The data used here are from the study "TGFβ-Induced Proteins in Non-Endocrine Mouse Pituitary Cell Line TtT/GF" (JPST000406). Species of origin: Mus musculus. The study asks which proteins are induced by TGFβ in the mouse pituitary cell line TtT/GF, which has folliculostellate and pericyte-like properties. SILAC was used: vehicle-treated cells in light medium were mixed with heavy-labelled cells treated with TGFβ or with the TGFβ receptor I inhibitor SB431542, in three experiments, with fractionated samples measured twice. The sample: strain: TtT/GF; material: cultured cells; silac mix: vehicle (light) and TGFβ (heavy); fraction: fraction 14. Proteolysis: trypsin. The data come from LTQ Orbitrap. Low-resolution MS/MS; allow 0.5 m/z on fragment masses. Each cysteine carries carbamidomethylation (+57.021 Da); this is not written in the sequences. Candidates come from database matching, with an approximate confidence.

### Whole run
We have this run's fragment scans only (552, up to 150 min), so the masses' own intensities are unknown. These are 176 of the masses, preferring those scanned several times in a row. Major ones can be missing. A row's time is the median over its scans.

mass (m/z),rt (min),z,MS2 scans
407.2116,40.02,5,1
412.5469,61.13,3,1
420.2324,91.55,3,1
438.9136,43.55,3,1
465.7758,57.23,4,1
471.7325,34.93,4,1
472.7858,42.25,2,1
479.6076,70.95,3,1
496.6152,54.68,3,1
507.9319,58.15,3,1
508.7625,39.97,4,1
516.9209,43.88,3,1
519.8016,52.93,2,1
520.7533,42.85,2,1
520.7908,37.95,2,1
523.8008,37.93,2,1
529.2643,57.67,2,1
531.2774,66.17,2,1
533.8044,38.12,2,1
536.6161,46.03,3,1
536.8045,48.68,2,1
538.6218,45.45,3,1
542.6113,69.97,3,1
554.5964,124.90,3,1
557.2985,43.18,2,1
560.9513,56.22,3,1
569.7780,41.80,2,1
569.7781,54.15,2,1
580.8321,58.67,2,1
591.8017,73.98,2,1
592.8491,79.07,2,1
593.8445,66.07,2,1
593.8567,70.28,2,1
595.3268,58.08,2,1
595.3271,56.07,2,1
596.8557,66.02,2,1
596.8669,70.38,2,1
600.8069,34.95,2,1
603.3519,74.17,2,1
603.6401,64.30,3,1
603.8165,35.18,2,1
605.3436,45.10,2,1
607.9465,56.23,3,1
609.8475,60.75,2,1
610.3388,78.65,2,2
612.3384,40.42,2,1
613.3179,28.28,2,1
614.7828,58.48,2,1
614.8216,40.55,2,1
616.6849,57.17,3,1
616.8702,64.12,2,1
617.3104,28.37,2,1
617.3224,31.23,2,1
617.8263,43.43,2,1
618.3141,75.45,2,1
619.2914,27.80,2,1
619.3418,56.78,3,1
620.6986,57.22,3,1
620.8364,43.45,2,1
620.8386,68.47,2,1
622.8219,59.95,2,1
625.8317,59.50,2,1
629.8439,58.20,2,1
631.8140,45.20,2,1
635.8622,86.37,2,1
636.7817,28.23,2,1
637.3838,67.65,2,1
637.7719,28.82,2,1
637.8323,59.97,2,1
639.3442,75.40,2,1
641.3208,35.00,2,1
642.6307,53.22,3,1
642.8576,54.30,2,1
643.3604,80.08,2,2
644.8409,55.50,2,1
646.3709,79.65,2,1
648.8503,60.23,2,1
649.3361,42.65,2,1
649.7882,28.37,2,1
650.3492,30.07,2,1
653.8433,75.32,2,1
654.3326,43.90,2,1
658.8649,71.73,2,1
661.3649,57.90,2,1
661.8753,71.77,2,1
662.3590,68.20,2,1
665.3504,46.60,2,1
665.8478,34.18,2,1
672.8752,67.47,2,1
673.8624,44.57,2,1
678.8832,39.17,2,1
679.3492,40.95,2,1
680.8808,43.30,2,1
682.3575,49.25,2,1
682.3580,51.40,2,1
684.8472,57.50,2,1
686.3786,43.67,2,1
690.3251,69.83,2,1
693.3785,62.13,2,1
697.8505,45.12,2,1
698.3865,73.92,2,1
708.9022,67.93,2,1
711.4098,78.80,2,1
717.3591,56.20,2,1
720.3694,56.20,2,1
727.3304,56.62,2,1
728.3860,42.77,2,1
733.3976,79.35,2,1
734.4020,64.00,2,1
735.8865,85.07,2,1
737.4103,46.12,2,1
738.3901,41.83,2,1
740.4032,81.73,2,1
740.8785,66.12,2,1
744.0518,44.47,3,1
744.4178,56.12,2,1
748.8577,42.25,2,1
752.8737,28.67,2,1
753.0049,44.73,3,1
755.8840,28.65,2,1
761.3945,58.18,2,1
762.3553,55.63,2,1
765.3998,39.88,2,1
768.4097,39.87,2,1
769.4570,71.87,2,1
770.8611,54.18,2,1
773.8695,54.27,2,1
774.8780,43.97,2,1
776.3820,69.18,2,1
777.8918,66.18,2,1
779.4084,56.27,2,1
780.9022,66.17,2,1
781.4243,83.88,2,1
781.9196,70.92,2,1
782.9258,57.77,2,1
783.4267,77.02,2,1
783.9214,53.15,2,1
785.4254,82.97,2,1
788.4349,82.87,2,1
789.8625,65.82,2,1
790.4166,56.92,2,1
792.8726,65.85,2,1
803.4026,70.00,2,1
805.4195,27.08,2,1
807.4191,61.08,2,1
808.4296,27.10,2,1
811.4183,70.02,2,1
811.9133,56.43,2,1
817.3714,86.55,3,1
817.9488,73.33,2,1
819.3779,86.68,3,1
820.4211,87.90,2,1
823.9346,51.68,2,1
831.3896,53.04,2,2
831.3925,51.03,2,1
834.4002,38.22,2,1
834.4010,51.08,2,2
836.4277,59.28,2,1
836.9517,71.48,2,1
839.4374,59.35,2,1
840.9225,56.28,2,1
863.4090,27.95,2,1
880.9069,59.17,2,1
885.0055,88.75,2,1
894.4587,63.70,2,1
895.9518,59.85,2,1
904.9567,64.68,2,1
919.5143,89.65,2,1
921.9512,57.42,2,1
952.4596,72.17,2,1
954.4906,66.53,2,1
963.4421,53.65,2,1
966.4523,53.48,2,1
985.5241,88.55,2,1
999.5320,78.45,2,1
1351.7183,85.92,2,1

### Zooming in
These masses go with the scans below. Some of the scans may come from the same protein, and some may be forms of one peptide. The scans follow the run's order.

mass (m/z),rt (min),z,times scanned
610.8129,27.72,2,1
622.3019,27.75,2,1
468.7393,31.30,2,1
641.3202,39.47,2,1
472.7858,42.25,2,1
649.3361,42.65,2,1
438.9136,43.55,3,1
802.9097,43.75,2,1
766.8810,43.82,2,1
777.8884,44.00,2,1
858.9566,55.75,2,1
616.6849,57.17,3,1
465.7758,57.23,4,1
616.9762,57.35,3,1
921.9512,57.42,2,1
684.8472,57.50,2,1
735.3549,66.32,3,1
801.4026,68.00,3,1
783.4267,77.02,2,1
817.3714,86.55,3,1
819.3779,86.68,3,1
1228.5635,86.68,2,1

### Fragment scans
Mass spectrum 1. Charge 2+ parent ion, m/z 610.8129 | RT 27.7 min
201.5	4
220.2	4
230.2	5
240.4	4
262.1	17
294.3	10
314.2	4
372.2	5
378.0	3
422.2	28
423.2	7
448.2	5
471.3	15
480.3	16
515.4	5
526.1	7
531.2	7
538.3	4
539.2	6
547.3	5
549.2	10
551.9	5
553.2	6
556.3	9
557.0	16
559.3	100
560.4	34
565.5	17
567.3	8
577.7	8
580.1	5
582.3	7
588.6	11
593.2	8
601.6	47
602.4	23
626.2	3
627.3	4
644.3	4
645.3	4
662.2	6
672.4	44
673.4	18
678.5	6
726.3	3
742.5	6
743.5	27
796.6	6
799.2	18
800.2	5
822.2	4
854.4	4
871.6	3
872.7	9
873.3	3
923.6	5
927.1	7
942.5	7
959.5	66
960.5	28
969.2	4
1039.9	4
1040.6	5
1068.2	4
Proposed peptide: TCSEAIHQLR(+6.02) 0.99
Fragment annotation: 294.3: y2 +LR(+6.02) | 422.2: y3 +Q | 559.3: y4 +H | 672.4: y5 +I | 743.5: y6 +A | 372.2: y6^2+ | 872.7: y7 +E | 959.5: y8 +S | 480.3: y8^2+ | 262.1: b2 +TC | 549.2: b5 +SEA | 662.2: b6 +I | 1040.6: b9 +HQL | 854.4: y7-H2O | 942.5: y8-NH3 | 471.3: y8-H2O^2+ | 531.2: b5-H2O | 644.3: b6-H2O | 601.6: precursor-H2O^2+ | 423.2: y3 iso1 | 560.4: y4 iso1 | 673.4: y5 iso1 | 960.5: y8 iso1

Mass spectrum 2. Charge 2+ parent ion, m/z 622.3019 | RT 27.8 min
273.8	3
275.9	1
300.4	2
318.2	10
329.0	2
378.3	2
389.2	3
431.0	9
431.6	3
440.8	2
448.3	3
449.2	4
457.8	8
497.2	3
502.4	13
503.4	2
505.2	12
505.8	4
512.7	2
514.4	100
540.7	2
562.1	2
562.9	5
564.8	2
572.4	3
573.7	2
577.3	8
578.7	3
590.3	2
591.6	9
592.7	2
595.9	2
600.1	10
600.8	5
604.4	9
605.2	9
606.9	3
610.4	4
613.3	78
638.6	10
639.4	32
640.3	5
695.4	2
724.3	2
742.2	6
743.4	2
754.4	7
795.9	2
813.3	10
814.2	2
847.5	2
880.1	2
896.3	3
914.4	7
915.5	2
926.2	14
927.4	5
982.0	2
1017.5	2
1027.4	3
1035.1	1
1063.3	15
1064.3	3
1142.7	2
Proposed peptide: TDLCDHALHR(+6.02) 0.99
Fragment annotation: 318.2: y2 +HR(+6.02) | 502.4: y4 +AL | 639.4: y5 +H | 754.4: y6 +D | 914.4: y7 +C | 457.8: y7^2+ | 1027.4: y8 +L | 514.4: y8^2+ | 742.2: b6 | 813.3: b7 +A | 1063.3: b9 +LH | 896.3: y7-H2O | 505.2: y8-H2O^2+ | 724.3: b6-H2O | 577.3: a5 | 613.3: precursor-H2O^2+ | 503.4: y4 iso1 | 640.3: y5 iso1 | 743.4: b6 iso1 | 814.2: b7 iso1 | 915.5: y7 iso1 | 1064.3: b9 iso1

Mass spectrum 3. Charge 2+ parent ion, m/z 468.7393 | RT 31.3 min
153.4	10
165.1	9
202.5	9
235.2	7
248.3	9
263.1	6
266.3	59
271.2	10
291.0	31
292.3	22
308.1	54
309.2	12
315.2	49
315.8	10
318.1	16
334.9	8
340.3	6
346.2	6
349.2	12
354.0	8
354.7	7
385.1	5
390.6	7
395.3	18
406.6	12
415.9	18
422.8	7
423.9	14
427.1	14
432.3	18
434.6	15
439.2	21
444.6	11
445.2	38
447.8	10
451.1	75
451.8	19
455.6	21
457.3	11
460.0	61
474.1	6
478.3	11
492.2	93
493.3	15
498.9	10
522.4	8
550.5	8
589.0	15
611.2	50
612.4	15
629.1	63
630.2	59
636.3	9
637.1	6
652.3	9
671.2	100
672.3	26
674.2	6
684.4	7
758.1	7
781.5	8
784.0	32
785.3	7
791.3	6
Proposed peptide: FCHPELK(+6.02) 0.99
Fragment annotation: 266.3: y2 +LK(+6.02) | 395.3: y3 +E | 492.2: y4 +P | 629.1: y5 +H | 315.2: y5^2+ | 308.1: b2 +FC | 445.2: b3 +H | 671.2: b5 +PE | 427.1: b3-H2O | 460.0: precursor-H2O^2+ | 493.3: y4 iso1 | 672.3: b5 iso1

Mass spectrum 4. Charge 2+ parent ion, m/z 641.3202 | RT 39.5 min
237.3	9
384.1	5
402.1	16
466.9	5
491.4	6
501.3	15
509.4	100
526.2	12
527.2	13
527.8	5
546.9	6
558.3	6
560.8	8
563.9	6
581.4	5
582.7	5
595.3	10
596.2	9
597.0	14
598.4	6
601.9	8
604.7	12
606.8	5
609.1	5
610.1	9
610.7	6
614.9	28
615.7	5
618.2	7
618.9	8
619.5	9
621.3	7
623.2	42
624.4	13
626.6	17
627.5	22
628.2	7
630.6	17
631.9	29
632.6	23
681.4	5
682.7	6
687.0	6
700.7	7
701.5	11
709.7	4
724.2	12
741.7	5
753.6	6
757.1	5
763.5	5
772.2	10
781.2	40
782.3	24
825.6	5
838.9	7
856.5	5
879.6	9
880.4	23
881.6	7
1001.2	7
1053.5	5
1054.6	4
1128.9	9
Proposed peptide: TYHVGEQWQK(+6.02) 0.99
Fragment annotation: 595.3: y4 | 724.2: y5 +E | 781.2: y6 +G | 880.4: y7 +V | 509.4: y8^2+ +H | 402.1: b3 +TYH | 501.3: b4 +V | 558.3: b5 +G | 1001.2: b8 +EQW | 384.1: b3-H2O | 782.3: y6 iso1 | 881.6: y7 iso1

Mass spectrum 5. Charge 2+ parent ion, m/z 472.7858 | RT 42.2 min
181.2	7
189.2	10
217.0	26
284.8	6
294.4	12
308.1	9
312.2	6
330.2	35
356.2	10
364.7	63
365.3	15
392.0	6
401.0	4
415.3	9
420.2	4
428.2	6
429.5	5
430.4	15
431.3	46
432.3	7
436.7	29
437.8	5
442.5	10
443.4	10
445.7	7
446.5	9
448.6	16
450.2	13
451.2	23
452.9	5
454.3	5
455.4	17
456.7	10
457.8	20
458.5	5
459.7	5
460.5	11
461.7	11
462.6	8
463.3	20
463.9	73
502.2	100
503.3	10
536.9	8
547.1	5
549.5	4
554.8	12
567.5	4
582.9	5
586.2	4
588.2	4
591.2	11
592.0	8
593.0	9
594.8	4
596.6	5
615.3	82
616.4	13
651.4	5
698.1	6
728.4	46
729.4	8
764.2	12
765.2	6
Proposed peptide: SELLAHLR(+6.02) 0.99
Fragment annotation: 181.2: y1 +R(+6.02) | 431.3: y3 +HL | 502.2: y4 +A | 615.3: y5 +L | 308.1: y5^2+ | 728.4: y6 +L | 364.7: y6^2+ | 217.0: b2 +SE | 330.2: b3 +L | 651.4: b6 +LAH | 764.2: b7 +L | 312.2: b3-H2O | 189.2: a2 | 463.9: precursor-H2O^2+ | 432.3: y3 iso1 | 503.3: y4 iso1 | 616.4: y5 iso1 | 729.4: y6 iso1 | 765.2: b7 iso1

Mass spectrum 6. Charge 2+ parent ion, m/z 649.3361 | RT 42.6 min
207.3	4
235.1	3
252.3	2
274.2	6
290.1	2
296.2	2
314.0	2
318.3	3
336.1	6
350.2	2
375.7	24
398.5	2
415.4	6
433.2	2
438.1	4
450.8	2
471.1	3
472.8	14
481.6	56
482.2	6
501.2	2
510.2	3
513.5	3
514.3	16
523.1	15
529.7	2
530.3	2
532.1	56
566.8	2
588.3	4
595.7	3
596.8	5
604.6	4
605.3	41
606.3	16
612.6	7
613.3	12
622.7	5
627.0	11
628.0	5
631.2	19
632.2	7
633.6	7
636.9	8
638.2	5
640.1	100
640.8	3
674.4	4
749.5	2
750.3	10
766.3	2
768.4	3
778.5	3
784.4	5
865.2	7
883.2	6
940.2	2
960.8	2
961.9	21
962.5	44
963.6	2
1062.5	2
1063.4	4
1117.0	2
Proposed peptide: SFTPDHVVYAR(+6.02) 0.99
Fragment annotation: 252.3: y2 +AR(+6.02) | 514.3: y4 +VY | 613.3: y5 +V | 750.3: y6 +H | 375.7: y6^2+ | 962.5: y8 +PD | 481.6: y8^2+ | 1063.4: y9 +T | 532.1: y9^2+ | 336.1: b3 +SFT | 784.4: b7 | 883.2: b8 +V | 472.8: y8-H2O^2+ | 318.3: b3-H2O | 766.3: b7-H2O | 640.1: precursor-H2O^2+ | 963.6: y8 iso1

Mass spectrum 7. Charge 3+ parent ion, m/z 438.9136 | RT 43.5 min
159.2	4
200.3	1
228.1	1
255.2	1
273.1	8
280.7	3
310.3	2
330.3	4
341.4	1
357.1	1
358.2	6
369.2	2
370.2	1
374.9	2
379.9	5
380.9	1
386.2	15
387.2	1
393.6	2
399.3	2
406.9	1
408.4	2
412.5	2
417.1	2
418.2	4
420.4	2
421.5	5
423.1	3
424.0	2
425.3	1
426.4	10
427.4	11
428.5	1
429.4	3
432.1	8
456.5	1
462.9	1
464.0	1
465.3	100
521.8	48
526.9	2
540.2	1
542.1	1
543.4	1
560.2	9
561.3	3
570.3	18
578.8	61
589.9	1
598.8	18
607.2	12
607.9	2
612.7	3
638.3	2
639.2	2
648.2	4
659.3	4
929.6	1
Proposed peptide: TGNLGNVVHIER(+6.02) 0.99
Fragment annotation: 423.1: y3 +IER(+6.02) | 560.2: y4 +H | 280.7: y4^2+ | 659.3: y5 +V | 330.3: y5^2+ | 379.9: y6^2+ +V | 465.3: y8^2+ +GN | 521.8: y9^2+ +L | 578.8: y10^2+ +N | 607.2: y11^2+ +G | 273.1: b3 +TGN | 386.2: b4 +L | 358.2: a4 | 570.3: y10-NH3^2+ or y10-H2O^2+ | 598.8: y11-NH3^2+ or y11-H2O^2+ | 387.2: b4 iso1 | 561.3: y4 iso1

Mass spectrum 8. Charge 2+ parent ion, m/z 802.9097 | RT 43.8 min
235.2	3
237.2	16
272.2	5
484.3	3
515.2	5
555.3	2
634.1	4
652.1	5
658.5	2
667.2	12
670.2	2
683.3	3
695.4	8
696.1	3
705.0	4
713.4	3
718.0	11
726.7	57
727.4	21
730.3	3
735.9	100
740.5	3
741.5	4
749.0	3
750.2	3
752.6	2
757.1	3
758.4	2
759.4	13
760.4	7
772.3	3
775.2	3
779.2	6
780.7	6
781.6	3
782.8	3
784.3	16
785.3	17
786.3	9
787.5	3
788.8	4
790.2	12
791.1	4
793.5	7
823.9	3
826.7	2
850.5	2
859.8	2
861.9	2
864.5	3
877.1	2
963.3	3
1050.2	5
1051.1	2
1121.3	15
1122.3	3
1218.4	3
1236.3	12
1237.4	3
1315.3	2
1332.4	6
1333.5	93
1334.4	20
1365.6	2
Proposed peptide: K(+6.02)HPDASVNFSEFSK(+6.02) 0.99
Fragment annotation: 750.2: y6 | 963.3: y8 +VN | 1050.2: y9 +S | 1121.3: y10 +A | 1236.3: y11 +D | 1333.5: y12 +P | 667.2: y12^2+ | 735.9: y13^2+ +H | 1365.6: b12 | 1315.3: y12-H2O | 726.7: b13^2+ or y13-H2O^2+ | 1051.1: y9 iso1 | 1122.3: y10 iso1 | 1237.4: y11 iso1 | 1334.4: y12 iso1

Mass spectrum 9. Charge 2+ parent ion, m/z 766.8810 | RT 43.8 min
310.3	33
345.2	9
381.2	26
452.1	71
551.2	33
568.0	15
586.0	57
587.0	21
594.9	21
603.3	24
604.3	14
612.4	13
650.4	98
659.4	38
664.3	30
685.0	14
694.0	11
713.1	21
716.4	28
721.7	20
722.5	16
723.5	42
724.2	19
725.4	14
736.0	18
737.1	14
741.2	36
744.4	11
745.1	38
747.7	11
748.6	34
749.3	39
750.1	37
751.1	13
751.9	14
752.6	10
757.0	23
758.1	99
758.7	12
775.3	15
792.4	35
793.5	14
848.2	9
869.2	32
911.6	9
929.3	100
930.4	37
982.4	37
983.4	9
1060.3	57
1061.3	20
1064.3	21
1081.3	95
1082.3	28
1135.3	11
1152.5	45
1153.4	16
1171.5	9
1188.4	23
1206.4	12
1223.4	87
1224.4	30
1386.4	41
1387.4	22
Proposed peptide: TNEQMHQLVAAYK 0.99
Fragment annotation: 310.3: y2 +YK | 381.2: y3 +A | 452.1: y4 +A | 551.2: y5 +V | 664.3: y6 +L | 792.4: y7 +Q | 929.3: y8 +H | 1060.3: y9 +M | 1188.4: y10 +Q | 594.9: y10^2+ | 659.4: y11^2+ +E | 716.4: y12^2+ +N | 345.2: b3 +TNE | 741.2: b6 +QMH | 869.2: b7 +Q | 982.4: b8 +L | 1081.3: b9 +V | 1152.5: b10 +A | 1223.4: b11 +A | 612.4: b11^2+ | 1386.4: b12 +Y | 775.3: y7-NH3 | 1171.5: y10-NH3 | 1064.3: b9-NH3 | 1135.3: b10-NH3 | 1206.4: b11-NH3 | 758.1: precursor-H2O^2+ | 793.5: y7 iso1 | 930.4: y8 iso1 | 983.4: b8 iso1 | 1061.3: y9 iso1 | 1082.3: b9 iso1 | 1153.4: b10 iso1 | 1224.4: b11 iso1 | 1387.4: b12 iso1

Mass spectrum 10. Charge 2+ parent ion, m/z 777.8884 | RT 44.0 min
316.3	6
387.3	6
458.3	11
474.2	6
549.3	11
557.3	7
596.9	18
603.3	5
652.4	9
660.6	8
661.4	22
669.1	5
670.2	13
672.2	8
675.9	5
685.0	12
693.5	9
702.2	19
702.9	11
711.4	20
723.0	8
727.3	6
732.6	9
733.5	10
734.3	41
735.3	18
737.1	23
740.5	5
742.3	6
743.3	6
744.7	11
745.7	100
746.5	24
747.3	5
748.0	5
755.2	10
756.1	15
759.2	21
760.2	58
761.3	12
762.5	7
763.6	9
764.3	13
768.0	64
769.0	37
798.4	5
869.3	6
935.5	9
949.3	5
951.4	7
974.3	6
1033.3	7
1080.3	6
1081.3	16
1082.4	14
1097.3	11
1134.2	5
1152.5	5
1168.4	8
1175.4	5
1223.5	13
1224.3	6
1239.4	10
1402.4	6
Proposed peptide: TNEQM(+15.99)HQLVAAYK(+6.02) 0.99
Fragment annotation: 316.3: y2 +YK(+6.02) | 387.3: y3 +A | 458.3: y4 +A | 557.3: y5 +V | 670.2: y6 +L | 798.4: y7 +Q | 935.5: y8 +H | 727.3: y12^2+ | 1097.3: b9 | 549.3: b9^2+ | 1168.4: b10 +A | 1239.4: b11 +A | 1402.4: b12 +Y | 661.4: y11-H2O^2+ | 1080.3: b9-NH3

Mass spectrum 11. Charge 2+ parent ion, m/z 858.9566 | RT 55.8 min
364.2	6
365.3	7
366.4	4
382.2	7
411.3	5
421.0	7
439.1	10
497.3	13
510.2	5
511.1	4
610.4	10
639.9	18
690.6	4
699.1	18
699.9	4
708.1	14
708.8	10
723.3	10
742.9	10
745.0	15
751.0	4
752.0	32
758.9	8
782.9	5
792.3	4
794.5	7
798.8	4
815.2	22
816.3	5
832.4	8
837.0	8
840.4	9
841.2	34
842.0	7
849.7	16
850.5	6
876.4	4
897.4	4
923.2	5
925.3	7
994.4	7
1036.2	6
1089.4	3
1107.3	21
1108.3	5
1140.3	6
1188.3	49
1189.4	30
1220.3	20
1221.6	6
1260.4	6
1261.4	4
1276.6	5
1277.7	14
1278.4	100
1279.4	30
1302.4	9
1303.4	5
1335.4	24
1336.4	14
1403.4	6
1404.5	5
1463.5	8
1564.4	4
Proposed peptide: TLSHPQQMALLDQTK(+6.02) 0.99
Fragment annotation: 382.2: y3 +QTK(+6.02) | 497.3: y4 +D | 610.4: y5 +L | 723.3: y6 +L | 794.5: y7 +A | 925.3: y8 +M | 1278.4: y11 +PQQ | 639.9: y11^2+ | 708.1: y12^2+ +H | 752.0: y13^2+ +S | 439.1: b4 | 792.3: b7 +PQQ | 923.2: b8 +M | 994.4: b9 +A | 1107.3: b10 +L | 1220.3: b11 +L | 1335.4: b12 +D | 1463.5: b13 +Q | 1260.4: y11-H2O | 742.9: y13-H2O^2+ | 421.0: b4-H2O | 1089.4: b10-H2O | 849.7: precursor-H2O^2+ | 1108.3: b10 iso1 | 1279.4: y11 iso1 | 1336.4: b12 iso1

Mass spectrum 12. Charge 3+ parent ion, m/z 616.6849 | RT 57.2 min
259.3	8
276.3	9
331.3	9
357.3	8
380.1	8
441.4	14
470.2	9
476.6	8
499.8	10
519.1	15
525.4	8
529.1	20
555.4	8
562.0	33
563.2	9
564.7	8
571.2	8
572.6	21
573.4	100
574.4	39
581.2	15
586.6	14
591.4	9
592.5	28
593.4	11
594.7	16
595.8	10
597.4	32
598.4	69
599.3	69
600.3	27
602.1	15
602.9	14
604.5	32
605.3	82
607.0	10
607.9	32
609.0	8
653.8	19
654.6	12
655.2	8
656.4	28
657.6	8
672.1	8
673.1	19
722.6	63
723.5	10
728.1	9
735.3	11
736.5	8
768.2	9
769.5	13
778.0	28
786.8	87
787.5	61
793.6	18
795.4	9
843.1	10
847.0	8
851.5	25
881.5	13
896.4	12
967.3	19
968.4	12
Proposed peptide: FQEHIIQAPKPVEAIK 0.99
Fragment annotation: 331.3: y3 +AIK | 656.4: y6 +PVE | 881.5: y8 +PK | 441.4: y8^2+ | 597.4: y11^2+ +IQA | 653.8: y12^2+ +I | 722.6: y13^2+ +H | 786.8: y14^2+ +E | 276.3: b2 +FQ | 655.2: b5 +EHI | 768.2: b6 +I | 896.4: b7 +Q

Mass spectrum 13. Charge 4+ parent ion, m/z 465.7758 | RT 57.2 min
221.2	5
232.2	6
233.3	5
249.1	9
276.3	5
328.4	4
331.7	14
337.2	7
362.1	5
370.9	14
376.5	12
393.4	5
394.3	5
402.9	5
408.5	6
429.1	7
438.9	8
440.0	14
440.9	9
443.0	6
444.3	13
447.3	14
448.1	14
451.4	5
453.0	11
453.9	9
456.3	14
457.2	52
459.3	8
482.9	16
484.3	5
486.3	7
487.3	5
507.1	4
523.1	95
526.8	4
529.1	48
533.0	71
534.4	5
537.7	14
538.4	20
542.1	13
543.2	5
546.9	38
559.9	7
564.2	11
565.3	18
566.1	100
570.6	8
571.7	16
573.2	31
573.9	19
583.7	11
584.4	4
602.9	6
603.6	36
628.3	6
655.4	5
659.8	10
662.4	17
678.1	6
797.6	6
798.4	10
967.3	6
Against scan 12, the neutral mass is about 12.04 Da heavier. Shared peaks include scan 12's b2 and b5. Moved by the same mass, divided by the ion's charge: that scan's y8^2+ to 447.3, y11^2+ to 603.6, y12^2+ to 659.8.
Proposed peptide: FQEHIIQAPK(+6.02)PVEAIK(+6.02) 0.99
Fragment annotation: 337.2: y3 +AIK(+6.02) | 565.3: y5 +VE | 662.4: y6 +P | 331.7: y6^2+ | 447.3: y8^2+ +PK(+6.02) | 482.9: y9^2+ +A | 546.9: y10^2+ +Q | 603.6: y11^2+ +I | 659.8: y12^2+ +I | 529.1: y14^3+ +EH | 571.7: y15^3+ +Q | 276.3: b2 +FQ | 542.1: b4 +EH | 655.4: b5 +I | 967.3: b8 +IQA | 484.3: b8^2+ | 533.0: b9^2+ +P | 798.4: b14^2+ | 249.1: y2-NH3 | 448.1: y4-H2O | 543.2: b4 iso1

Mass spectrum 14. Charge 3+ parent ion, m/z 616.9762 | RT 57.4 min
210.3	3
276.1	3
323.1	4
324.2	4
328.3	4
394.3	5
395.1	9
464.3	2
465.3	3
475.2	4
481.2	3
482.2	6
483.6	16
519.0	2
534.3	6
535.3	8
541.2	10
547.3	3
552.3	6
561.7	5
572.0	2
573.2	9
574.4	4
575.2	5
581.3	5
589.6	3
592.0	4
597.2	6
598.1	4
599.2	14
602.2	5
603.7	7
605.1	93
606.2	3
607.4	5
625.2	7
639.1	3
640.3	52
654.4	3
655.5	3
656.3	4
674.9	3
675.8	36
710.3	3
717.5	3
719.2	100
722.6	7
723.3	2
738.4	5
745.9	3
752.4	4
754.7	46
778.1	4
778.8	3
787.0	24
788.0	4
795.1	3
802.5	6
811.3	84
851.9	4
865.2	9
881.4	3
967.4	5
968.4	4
Proposed peptide: QVLASAPTDNNLCHFR(+6.02) 0.99
Fragment annotation: 328.3: y2 +FR(+6.02) | 465.3: y3 +H | 625.2: y4 +C | 738.4: y5 +L | 483.6: y7^2+ +NN | 541.2: y8^2+ +D | 640.3: y10^2+ +PT | 675.8: y11^2+ +A | 719.2: y12^2+ +S | 754.7: y13^2+ +A | 811.3: y14^2+ +L | 535.3: y14-H2O^3+ | 394.3: b4-H2O | 481.2: b5-H2O | 552.3: b6-H2O | 395.1: y9^3+ or b4-NH3

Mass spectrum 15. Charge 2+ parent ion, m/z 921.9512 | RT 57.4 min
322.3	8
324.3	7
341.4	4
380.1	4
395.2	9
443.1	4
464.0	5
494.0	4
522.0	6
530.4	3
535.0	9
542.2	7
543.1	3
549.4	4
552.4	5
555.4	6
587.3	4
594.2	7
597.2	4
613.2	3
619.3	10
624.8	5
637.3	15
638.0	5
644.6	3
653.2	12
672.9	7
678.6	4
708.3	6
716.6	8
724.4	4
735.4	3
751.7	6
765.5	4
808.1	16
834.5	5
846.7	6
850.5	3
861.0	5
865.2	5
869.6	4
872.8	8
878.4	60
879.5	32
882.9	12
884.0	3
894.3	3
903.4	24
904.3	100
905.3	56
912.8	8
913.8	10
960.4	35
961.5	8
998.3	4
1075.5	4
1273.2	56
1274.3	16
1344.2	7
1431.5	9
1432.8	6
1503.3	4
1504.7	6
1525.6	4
Compared with scan 14, the neutral mass is about 6.02 Da lighter. Moved by the same mass, divided by the ion's charge: scan 14's y2 to 322.3, y4 to 619.3, y10^2+ to 637.3, y11^2+ to 672.9, y12^2+ to 716.6.
Proposed peptide: QVLASAPTDNNLCHFR 0.99
Fragment annotation: 322.3: y2 +FR | 619.3: y4 +CH | 960.4: y7 +NNL | 1075.5: y8 +D | 1273.2: y10 +PT | 637.3: y10^2+ | 672.9: y11^2+ +A | 1431.5: y12 +S | 716.6: y12^2+ | 751.7: y13^2+ +A | 808.1: y14^2+ +L | 395.2: b4-NH3 | 552.4: b6-H2O | 865.2: b9-H2O | 1504.7: b14-NH3 | 542.2: a6 | 912.8: precursor-H2O^2+ | 913.8: precursor-NH3^2+ | 961.5: y7 iso1 | 1274.3: y10 iso1

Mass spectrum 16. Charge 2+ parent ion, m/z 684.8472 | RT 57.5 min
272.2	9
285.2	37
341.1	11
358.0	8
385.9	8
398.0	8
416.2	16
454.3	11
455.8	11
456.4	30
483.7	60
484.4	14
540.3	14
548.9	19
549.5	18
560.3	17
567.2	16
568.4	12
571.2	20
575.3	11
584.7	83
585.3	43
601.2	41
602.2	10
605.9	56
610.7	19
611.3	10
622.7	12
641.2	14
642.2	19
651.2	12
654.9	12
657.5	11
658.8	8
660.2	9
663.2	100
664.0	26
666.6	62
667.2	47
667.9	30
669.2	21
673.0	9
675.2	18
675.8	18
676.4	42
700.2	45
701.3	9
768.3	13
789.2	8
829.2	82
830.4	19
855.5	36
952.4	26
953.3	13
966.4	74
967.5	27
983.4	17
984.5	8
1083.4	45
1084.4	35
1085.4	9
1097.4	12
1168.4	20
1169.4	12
Proposed peptide: TVAMHEVFLCR(+6.02) 0.99
Fragment annotation: 341.1: y2 +CR(+6.02) | 601.2: y4 +FL | 700.2: y5 +V | 829.2: y6 +E | 966.4: y7 +H | 483.7: y7^2+ | 1097.4: y8 +M | 1168.4: y9 +A | 584.7: y9^2+ | 669.2: b6 | 768.3: b7 +V | 385.9: b4-NH3 | 651.2: b6-H2O | 641.2: a6 | 675.8: precursor-H2O^2+ | 602.2: y4 iso1 | 701.3: y5 iso1 | 830.4: y6 iso1 | 967.5: y7 iso1 | 1169.4: y9 iso1

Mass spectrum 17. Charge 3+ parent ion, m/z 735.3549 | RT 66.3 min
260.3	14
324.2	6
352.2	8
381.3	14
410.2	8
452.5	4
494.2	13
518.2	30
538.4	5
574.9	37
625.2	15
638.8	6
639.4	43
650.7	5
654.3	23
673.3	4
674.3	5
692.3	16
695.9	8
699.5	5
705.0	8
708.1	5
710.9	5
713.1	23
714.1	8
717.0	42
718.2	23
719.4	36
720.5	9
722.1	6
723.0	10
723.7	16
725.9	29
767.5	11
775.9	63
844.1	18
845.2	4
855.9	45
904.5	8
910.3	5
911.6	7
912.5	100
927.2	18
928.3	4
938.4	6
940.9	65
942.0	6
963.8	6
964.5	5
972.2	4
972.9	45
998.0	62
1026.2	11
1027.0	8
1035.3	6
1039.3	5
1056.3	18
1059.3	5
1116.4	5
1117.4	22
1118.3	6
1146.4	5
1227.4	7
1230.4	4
Proposed peptide: R(+6.02)PHETGGYMLECLCLGNGK(+6.02) 0.99
Fragment annotation: 324.2: y3 +NGK(+6.02) | 381.3: y4 +G | 494.2: y5 +L | 654.3: y6 +C | 767.5: y7 +L | 927.2: y8 +C | 1056.3: y9 +E | 650.7: y11^2+ +ML | 972.9: y17^2+ | 260.3: b2 +R(+6.02)P | 1035.3: b9 | 518.2: b9^2+ | 574.9: b10^2+ +L | 639.4: b11^2+ +E | 719.4: b12^2+ +C | 775.9: b13^2+ +L | 855.9: b14^2+ +C | 912.5: b15^2+ +L | 940.9: b16^2+ +G | 998.0: b17^2+ +N | 1026.2: b18^2+ +G | 910.3: y8-NH3 | 928.3: y8 iso1

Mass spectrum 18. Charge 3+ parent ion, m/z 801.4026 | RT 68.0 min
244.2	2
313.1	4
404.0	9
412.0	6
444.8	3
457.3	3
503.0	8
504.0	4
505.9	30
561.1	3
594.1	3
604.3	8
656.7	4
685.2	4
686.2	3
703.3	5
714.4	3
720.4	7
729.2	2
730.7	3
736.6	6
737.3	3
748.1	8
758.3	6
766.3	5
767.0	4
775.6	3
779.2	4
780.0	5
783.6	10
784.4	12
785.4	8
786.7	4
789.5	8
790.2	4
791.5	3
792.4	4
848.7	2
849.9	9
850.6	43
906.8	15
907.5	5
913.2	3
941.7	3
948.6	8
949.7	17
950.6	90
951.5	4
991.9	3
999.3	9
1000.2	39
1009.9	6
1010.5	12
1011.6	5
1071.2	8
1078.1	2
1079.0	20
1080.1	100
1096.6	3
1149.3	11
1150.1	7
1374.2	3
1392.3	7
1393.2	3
Proposed peptide: NECVSLINCSSQPPLVSHGIGK(+6.02) 0.99
Fragment annotation: 604.3: y6 | 457.3: y9^2+ +PLV | 1010.5: y10 +P | 505.9: y10^2+ | 656.7: y13^2+ +SSQ | 906.8: y17^2+ | 950.6: y18^2+ +S | 1000.2: y19^2+ +V | 1080.1: y20^2+ +C | 244.2: b2 +NE | 404.0: b3 +C | 503.0: b4 +V | 850.6: y16^2+ or b15^2+ | 504.0: b4 iso1 | 1011.6: y10 iso1

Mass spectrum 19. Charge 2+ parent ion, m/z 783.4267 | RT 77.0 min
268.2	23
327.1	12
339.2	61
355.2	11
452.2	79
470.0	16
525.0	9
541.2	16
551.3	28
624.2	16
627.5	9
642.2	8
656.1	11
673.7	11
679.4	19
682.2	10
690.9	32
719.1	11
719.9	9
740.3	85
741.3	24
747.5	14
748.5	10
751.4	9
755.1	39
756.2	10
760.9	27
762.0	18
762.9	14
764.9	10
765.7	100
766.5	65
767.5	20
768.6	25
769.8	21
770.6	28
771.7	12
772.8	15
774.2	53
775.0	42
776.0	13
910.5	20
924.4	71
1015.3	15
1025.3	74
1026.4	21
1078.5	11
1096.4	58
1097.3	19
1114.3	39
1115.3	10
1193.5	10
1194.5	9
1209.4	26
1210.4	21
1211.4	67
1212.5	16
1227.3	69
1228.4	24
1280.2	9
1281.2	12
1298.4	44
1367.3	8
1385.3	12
Proposed peptide: LAAVDATMNQVLASR(+6.02) 0.99
Fragment annotation: 268.2: y2 +SR(+6.02) | 339.2: y3 +A | 452.2: y4 +L | 551.3: y5 +V | 679.4: y6 +Q | 924.4: y8 +MN | 1025.3: y9 +T | 1096.4: y10 +A | 1211.4: y11 +D | 355.2: b4 | 470.0: b5 +D | 541.2: b6 +A | 642.2: b7 +T | 1015.3: b10 +MNQ | 1114.3: b11 +V | 1227.3: b12 +L | 1298.4: b13 +A | 1385.3: b14 +S | 1193.5: y11-H2O | 624.2: b7-H2O | 755.1: b8-H2O | 1209.4: b12-H2O | 327.1: a4 | 774.2: precursor-H2O^2+ | 756.2: b8-H2O iso1 | 1026.4: y9 iso1 | 1115.3: b11 iso1 | 1194.5: y11-H2O iso1 | 1210.4: b12-H2O iso1 | 1212.5: y11 iso1 | 1228.4: b12 iso1

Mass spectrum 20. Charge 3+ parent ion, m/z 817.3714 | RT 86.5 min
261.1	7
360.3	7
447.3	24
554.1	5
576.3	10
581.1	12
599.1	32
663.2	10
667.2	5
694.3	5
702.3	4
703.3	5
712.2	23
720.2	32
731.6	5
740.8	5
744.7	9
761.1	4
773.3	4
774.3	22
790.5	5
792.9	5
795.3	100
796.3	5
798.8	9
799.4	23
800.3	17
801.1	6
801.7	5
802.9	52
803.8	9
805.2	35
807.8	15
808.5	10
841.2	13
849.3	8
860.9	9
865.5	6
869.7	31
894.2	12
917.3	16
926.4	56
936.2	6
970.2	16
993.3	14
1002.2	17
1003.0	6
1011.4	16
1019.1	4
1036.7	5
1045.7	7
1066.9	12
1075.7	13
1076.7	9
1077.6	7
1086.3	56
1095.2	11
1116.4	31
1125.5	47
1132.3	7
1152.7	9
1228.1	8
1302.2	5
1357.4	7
Proposed peptide: SIVEGIIEEEEEDEEGSESVNK 0.99
Fragment annotation: 261.1: y2 +NK | 447.3: y4 +SV | 576.3: y5 +E | 663.2: y6 +S | 720.2: y7 +G | 849.3: y8 +E | 740.8: y13^2+ | 805.2: y14^2+ +E | 869.7: y15^2+ +E | 926.4: y16^2+ +I | 1011.4: y18^2+ +GI | 1075.7: y19^2+ +E | 1125.5: y20^2+ +V | 599.1: b6 | 712.2: b7 +I | 841.2: b8 +E | 970.2: b9 +E | 1357.4: b12 +EEE | 894.2: b16^2+ | 1045.7: b19^2+ +SES | 1095.2: b20^2+ +V | 1152.7: b21^2+ +N | 702.3: y7-H2O | 703.3: y7-NH3 | 667.2: y12-H2O^2+ | 731.6: y13-H2O^2+ | 860.9: y15-H2O^2+ | 917.3: y16-H2O^2+ | 1066.9: y19-H2O^2+ | 1116.4: y20-H2O^2+ | 581.1: b6-H2O | 694.3: b7-H2O | 993.3: b18-H2O^2+ | 1036.7: b19-H2O^2+ | 1086.3: b20-H2O^2+ | 1002.2: b18^2+ or y18-H2O^2+

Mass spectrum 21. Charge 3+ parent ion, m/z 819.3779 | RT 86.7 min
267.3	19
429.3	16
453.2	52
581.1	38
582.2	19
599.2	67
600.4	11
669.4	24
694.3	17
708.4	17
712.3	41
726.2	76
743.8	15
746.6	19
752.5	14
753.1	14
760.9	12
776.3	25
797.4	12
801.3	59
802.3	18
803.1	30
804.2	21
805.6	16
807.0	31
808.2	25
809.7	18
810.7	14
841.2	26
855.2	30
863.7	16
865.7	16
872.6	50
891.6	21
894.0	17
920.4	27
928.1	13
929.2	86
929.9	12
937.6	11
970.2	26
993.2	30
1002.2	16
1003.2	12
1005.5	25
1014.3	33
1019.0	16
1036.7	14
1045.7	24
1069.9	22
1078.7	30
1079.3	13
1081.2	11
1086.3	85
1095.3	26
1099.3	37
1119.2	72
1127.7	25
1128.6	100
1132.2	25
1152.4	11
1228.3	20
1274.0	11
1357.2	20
Against scan 20, the neutral mass is about 6.02 Da heavier. The peaks in common include scan 20's b6, b7, b8, b9, b19^2+, b20^2+ and b21^2+. Shifted by that mass, divided by the ion's charge: scan 20's y4 to 453.2, y7 to 726.2, y8 to 855.2, y13^2+ to 743.8, y15^2+ to 872.6.
Proposed peptide: SIVEGIIEEEEEDEEGSESVNK(+6.02) 0.99
Fragment annotation: 453.2: y4 | 726.2: y7 +GSE | 855.2: y8 +E | 1099.3: y10 +DE | 743.8: y13^2+ +EEE | 872.6: y15^2+ +EE | 929.2: y16^2+ +I | 1014.3: y18^2+ +GI | 1078.7: y19^2+ +E | 1128.6: y20^2+ +V | 599.2: b6 | 712.3: b7 +I | 841.2: b8 +E | 970.2: b9 +E | 801.3: b14^2+ | 865.7: b15^2+ +E | 937.6: b17^2+ +GS | 1002.2: b18^2+ +E | 1045.7: b19^2+ +S | 1095.3: b20^2+ +V | 1152.4: b21^2+ +N | 863.7: y15-H2O^2+ | 1069.9: y19-H2O^2+ | 694.3: b7-H2O | 993.2: b18-H2O^2+ | 1036.7: b19-H2O^2+ | 1086.3: b20-H2O^2+ | 1228.3: y11 or b11

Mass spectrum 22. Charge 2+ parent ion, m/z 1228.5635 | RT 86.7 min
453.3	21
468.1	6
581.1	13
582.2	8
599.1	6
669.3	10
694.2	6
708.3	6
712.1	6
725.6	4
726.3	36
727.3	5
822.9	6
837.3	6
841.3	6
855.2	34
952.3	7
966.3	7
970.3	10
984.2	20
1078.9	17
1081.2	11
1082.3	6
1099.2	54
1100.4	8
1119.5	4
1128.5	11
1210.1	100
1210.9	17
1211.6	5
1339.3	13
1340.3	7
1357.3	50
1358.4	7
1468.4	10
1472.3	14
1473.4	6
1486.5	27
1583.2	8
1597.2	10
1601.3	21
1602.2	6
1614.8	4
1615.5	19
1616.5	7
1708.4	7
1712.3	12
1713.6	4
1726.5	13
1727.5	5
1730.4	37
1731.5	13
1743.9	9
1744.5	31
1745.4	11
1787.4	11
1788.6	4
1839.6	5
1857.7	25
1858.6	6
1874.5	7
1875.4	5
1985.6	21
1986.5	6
Same neutral mass as scan 21, in a different charge state and at about the same time. Shared peaks include scan 21's b7, b8, b9, y4, y7, y8, y19^2+ and y20^2+.
Proposed peptide: SIVEGIIEEEEEDEEGSESVNK(+6.02) 0.99
Fragment annotation: 453.3: y4 | 669.3: y6 +SE | 726.3: y7 +G | 855.2: y8 +E | 984.2: y9 +E | 1357.3: y12 +EED | 1486.5: y13 +E | 1615.5: y14 +E | 1744.5: y15 +E | 1857.7: y16 +I | 1078.9: y19^2+ +EGI | 1128.5: y20^2+ +V | 599.1: b6 | 712.1: b7 +I | 841.3: b8 +E | 970.3: b9 +E | 1472.3: b13 | 1601.3: b14 +E | 1730.4: b15 +E | 1787.4: b16 +G | 1874.5: b17 +S | 708.3: y7-H2O | 837.3: y8-H2O | 966.3: y9-H2O | 1468.4: y13-H2O | 1726.5: y15-H2O | 1839.6: y16-H2O | 1119.5: y20-H2O^2+ | 468.1: b5-H2O | 581.1: b6-H2O | 694.2: b7-H2O | 952.3: b9-H2O | 1985.6: b18-H2O | 1081.2: y10-H2O or b10-H2O | 1099.2: y10 or b10 | 1339.3: b12-H2O or y12-H2O | 727.3: y7 iso1 | 1358.4: y12 iso1 | 1473.4: b13 iso1 | 1602.2: b14 iso1 | 1616.5: y14 iso1 | 1731.5: b15 iso1 | 1745.4: y15 iso1 | 1788.6: b16 iso1 | 1858.6: y16 iso1 | 1875.4: b17 iso1 | 1986.5: b18-H2O iso1

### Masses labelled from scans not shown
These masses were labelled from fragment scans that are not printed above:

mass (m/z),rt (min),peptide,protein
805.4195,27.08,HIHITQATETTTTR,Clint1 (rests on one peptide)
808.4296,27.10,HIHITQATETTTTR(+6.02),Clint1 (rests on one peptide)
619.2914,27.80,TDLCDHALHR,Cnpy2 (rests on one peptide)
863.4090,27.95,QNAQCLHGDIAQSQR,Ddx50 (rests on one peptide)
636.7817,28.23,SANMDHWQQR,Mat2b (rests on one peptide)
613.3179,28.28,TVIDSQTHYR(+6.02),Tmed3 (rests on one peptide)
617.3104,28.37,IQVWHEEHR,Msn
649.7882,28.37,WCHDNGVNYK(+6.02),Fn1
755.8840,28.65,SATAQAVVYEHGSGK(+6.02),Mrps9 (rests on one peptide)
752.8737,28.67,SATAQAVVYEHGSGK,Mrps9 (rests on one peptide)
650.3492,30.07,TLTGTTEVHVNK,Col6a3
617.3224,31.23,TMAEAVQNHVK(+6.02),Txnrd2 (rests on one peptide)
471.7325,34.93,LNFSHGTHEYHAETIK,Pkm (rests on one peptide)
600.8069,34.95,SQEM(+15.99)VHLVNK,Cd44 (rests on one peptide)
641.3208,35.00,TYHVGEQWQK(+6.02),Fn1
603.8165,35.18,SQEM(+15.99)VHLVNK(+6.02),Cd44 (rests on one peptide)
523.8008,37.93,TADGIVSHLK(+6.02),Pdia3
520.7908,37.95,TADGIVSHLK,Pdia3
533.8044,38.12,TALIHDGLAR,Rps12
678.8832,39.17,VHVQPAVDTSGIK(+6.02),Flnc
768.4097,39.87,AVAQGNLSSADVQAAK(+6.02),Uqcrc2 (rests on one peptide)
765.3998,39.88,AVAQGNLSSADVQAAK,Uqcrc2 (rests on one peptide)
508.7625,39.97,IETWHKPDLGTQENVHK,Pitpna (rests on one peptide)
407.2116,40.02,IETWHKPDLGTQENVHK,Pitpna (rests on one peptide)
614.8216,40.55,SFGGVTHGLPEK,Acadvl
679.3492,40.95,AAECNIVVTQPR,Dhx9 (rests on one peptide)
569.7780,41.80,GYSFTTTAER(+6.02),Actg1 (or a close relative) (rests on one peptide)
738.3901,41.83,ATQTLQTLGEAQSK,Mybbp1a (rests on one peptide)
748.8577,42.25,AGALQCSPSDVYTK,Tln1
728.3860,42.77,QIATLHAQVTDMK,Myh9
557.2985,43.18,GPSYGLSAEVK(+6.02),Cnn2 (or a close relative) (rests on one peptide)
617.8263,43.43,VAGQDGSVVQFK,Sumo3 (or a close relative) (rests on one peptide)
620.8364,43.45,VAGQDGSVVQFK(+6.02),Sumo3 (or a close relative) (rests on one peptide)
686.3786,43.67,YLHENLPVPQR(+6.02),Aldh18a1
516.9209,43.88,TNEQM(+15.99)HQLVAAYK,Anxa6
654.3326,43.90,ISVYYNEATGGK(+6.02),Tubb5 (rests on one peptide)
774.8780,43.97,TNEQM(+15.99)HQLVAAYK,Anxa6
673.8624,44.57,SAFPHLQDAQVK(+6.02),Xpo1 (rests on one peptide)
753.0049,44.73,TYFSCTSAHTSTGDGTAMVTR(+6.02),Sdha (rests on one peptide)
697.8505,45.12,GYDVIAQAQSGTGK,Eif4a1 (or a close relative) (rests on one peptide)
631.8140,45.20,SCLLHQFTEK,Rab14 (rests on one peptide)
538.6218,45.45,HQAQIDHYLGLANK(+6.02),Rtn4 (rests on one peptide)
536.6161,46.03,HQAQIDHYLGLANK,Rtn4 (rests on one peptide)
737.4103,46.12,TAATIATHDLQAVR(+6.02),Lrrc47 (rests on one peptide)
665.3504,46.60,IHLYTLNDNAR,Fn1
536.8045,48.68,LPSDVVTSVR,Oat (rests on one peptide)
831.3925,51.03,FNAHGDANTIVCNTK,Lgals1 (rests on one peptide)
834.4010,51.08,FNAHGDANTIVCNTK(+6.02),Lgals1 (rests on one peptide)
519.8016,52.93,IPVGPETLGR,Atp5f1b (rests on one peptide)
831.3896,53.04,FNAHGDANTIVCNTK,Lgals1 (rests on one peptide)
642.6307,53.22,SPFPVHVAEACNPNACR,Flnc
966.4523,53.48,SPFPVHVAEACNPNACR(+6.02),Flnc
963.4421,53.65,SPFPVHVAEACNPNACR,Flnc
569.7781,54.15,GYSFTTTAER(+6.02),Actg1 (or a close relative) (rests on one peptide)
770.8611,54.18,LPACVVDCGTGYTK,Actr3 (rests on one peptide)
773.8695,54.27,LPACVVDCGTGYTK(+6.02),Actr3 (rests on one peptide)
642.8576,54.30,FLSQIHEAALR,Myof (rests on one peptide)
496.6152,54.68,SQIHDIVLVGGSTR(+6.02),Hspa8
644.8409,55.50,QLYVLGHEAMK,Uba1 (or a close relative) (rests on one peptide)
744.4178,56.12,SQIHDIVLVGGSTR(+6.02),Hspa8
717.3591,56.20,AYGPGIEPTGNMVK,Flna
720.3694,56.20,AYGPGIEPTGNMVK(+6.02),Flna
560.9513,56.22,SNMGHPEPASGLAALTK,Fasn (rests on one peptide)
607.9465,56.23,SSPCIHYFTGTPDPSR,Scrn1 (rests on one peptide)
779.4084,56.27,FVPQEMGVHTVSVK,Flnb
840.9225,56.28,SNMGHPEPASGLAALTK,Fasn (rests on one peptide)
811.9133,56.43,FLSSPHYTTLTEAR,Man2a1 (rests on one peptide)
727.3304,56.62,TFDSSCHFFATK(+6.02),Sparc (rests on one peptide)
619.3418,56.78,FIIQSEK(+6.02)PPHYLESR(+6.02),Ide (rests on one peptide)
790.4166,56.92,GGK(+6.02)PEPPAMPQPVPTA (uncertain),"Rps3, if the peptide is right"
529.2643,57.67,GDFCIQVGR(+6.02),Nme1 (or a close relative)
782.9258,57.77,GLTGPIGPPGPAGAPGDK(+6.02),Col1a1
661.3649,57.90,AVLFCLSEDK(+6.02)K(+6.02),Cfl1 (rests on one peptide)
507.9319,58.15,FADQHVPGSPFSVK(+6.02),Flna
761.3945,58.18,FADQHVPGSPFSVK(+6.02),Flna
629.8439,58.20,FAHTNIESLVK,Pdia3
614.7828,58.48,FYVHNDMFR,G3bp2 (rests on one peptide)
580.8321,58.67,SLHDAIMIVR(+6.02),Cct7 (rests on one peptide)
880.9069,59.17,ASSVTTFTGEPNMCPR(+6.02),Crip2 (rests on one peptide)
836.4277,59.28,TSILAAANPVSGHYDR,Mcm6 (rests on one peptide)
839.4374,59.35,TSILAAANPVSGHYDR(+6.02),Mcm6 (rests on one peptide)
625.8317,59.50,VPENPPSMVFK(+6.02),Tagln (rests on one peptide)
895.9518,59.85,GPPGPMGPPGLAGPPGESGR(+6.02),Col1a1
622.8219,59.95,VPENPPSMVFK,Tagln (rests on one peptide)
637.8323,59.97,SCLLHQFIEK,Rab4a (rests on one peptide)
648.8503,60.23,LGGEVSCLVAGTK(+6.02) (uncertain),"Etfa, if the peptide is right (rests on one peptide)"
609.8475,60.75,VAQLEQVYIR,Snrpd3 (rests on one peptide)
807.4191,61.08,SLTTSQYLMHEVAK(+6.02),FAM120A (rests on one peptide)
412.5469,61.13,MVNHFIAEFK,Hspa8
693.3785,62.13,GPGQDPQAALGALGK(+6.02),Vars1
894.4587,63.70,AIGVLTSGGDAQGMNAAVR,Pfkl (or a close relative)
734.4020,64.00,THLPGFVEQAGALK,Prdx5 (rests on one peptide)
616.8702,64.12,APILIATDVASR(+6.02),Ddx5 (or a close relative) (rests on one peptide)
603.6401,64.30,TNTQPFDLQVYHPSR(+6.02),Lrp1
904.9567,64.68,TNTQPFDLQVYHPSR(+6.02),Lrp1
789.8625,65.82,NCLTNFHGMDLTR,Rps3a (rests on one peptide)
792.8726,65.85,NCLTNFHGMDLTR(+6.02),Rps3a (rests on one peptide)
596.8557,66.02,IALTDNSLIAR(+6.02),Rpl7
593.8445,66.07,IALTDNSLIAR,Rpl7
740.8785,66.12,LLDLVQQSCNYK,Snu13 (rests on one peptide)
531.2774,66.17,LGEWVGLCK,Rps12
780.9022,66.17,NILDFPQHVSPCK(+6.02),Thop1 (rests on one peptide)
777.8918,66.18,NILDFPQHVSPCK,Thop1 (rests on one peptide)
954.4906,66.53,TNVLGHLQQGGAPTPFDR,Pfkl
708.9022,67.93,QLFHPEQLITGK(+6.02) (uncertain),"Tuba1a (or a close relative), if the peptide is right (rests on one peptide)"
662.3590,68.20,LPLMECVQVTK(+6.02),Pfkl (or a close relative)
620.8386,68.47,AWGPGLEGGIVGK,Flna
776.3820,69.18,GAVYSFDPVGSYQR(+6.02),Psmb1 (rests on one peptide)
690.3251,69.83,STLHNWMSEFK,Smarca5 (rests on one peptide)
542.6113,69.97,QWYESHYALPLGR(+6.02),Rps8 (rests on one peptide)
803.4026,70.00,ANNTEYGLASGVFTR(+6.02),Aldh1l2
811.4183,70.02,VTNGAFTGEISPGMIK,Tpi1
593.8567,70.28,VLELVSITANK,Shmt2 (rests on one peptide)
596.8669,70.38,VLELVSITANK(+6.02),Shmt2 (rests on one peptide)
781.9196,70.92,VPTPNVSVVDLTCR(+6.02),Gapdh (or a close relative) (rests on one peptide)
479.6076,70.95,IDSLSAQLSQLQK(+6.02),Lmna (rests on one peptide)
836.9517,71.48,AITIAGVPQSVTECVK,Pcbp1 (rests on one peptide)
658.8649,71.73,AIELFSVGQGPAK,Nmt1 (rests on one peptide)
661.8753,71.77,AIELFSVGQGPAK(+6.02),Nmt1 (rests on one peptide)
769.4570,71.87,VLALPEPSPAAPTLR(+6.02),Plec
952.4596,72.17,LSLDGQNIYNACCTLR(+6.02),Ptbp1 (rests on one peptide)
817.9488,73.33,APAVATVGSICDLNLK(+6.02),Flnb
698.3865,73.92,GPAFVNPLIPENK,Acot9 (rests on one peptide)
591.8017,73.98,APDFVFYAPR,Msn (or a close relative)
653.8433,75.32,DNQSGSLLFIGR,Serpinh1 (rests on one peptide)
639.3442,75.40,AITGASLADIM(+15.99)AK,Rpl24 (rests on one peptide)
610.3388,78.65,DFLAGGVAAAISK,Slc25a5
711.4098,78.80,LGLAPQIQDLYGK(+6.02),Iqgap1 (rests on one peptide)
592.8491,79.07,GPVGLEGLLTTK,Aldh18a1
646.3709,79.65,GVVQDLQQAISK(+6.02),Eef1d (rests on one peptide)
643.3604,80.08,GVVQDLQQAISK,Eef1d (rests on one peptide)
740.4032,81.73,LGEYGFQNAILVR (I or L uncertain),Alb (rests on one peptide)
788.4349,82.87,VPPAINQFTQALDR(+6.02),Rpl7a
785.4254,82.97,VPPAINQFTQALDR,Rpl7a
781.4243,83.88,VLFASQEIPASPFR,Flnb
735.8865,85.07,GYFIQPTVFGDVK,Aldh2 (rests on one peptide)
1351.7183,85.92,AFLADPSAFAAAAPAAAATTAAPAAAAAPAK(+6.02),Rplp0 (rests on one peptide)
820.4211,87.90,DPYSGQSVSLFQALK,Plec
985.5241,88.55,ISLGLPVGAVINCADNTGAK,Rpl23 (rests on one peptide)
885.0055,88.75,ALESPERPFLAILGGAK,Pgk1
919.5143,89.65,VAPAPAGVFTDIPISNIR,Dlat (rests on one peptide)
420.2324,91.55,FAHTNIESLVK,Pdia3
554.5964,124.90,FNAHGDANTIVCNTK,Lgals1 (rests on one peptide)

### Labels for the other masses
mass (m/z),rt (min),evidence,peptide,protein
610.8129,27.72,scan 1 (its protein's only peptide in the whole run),TCSEAIHQLR(+6.02),Stx18 (rests on one peptide)
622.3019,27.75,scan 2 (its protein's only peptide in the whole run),TDLCDHALHR(+6.02),Cnpy2 (rests on one peptide)
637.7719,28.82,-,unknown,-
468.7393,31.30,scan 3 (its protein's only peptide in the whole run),FCHPELK(+6.02),Col3a1 (rests on one peptide)
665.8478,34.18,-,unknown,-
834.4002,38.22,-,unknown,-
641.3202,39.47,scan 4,TYHVGEQWQK(+6.02),Fn1
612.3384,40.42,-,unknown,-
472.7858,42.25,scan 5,SELLAHLR(+6.02),Col6a3
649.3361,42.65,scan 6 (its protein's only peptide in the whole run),SFTPDHVVYAR(+6.02),Cavin1 (rests on one peptide)
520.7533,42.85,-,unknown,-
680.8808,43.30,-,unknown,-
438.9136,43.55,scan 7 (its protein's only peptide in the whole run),TGNLGNVVHIER(+6.02),Rpl22l1 (rests on one peptide)
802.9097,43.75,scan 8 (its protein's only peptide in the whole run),K(+6.02)HPDASVNFSEFSK(+6.02),Hmgb1 (rests on one peptide)
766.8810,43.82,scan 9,TNEQMHQLVAAYK,Anxa6
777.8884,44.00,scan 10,TNEQM(+15.99)HQLVAAYK(+6.02),Anxa6
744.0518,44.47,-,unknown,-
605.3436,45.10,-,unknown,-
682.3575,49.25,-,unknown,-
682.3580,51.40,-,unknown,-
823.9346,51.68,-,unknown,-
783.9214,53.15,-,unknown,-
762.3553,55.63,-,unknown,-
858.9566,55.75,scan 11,TLSHPQQMALLDQTK(+6.02),Tln1
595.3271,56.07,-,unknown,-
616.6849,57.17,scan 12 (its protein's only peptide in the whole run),FQEHIIQAPKPVEAIK,Chordc1 (rests on one peptide)
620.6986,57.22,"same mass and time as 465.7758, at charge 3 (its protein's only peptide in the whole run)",FQEHIIQAPK(+6.02)PVEAIK(+6.02),Chordc1 (rests on one peptide)
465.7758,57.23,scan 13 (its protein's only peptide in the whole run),FQEHIIQAPK(+6.02)PVEAIK(+6.02),Chordc1 (rests on one peptide)
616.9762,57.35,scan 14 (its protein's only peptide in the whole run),QVLASAPTDNNLCHFR(+6.02),Pycr3 (rests on one peptide)
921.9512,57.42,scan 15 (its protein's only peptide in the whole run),QVLASAPTDNNLCHFR,Pycr3 (rests on one peptide)
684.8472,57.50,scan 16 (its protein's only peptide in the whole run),TVAMHEVFLCR(+6.02),Snx6 (rests on one peptide)
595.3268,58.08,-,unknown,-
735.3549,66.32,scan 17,R(+6.02)PHETGGYMLECLCLGNGK(+6.02),Fn1
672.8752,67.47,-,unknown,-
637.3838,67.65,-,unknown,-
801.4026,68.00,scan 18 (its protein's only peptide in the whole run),NECVSLINCSSQPPLVSHGIGK(+6.02),Stau1 (rests on one peptide)
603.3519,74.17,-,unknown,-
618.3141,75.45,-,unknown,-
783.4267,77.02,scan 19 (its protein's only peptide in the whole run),LAAVDATMNQVLASR(+6.02),Pdia6 (rests on one peptide)
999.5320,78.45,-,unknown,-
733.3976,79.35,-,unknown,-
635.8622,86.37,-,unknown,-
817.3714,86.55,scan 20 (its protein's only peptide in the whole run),SIVEGIIEEEEEDEEGSESVNK,Ppme1 (rests on one peptide)
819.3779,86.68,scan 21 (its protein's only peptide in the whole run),SIVEGIIEEEEEDEEGSESVNK(+6.02),Ppme1 (rests on one peptide)
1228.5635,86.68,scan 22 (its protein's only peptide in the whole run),SIVEGIIEEEEEDEEGSESVNK(+6.02),Ppme1 (rests on one peptide)

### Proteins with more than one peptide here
- Scans 4 and 17: 2 peptides of Fibronectin (Fn1, P11276). These scans cover residues 157-175 and 2391-2400 of its 2477 residues.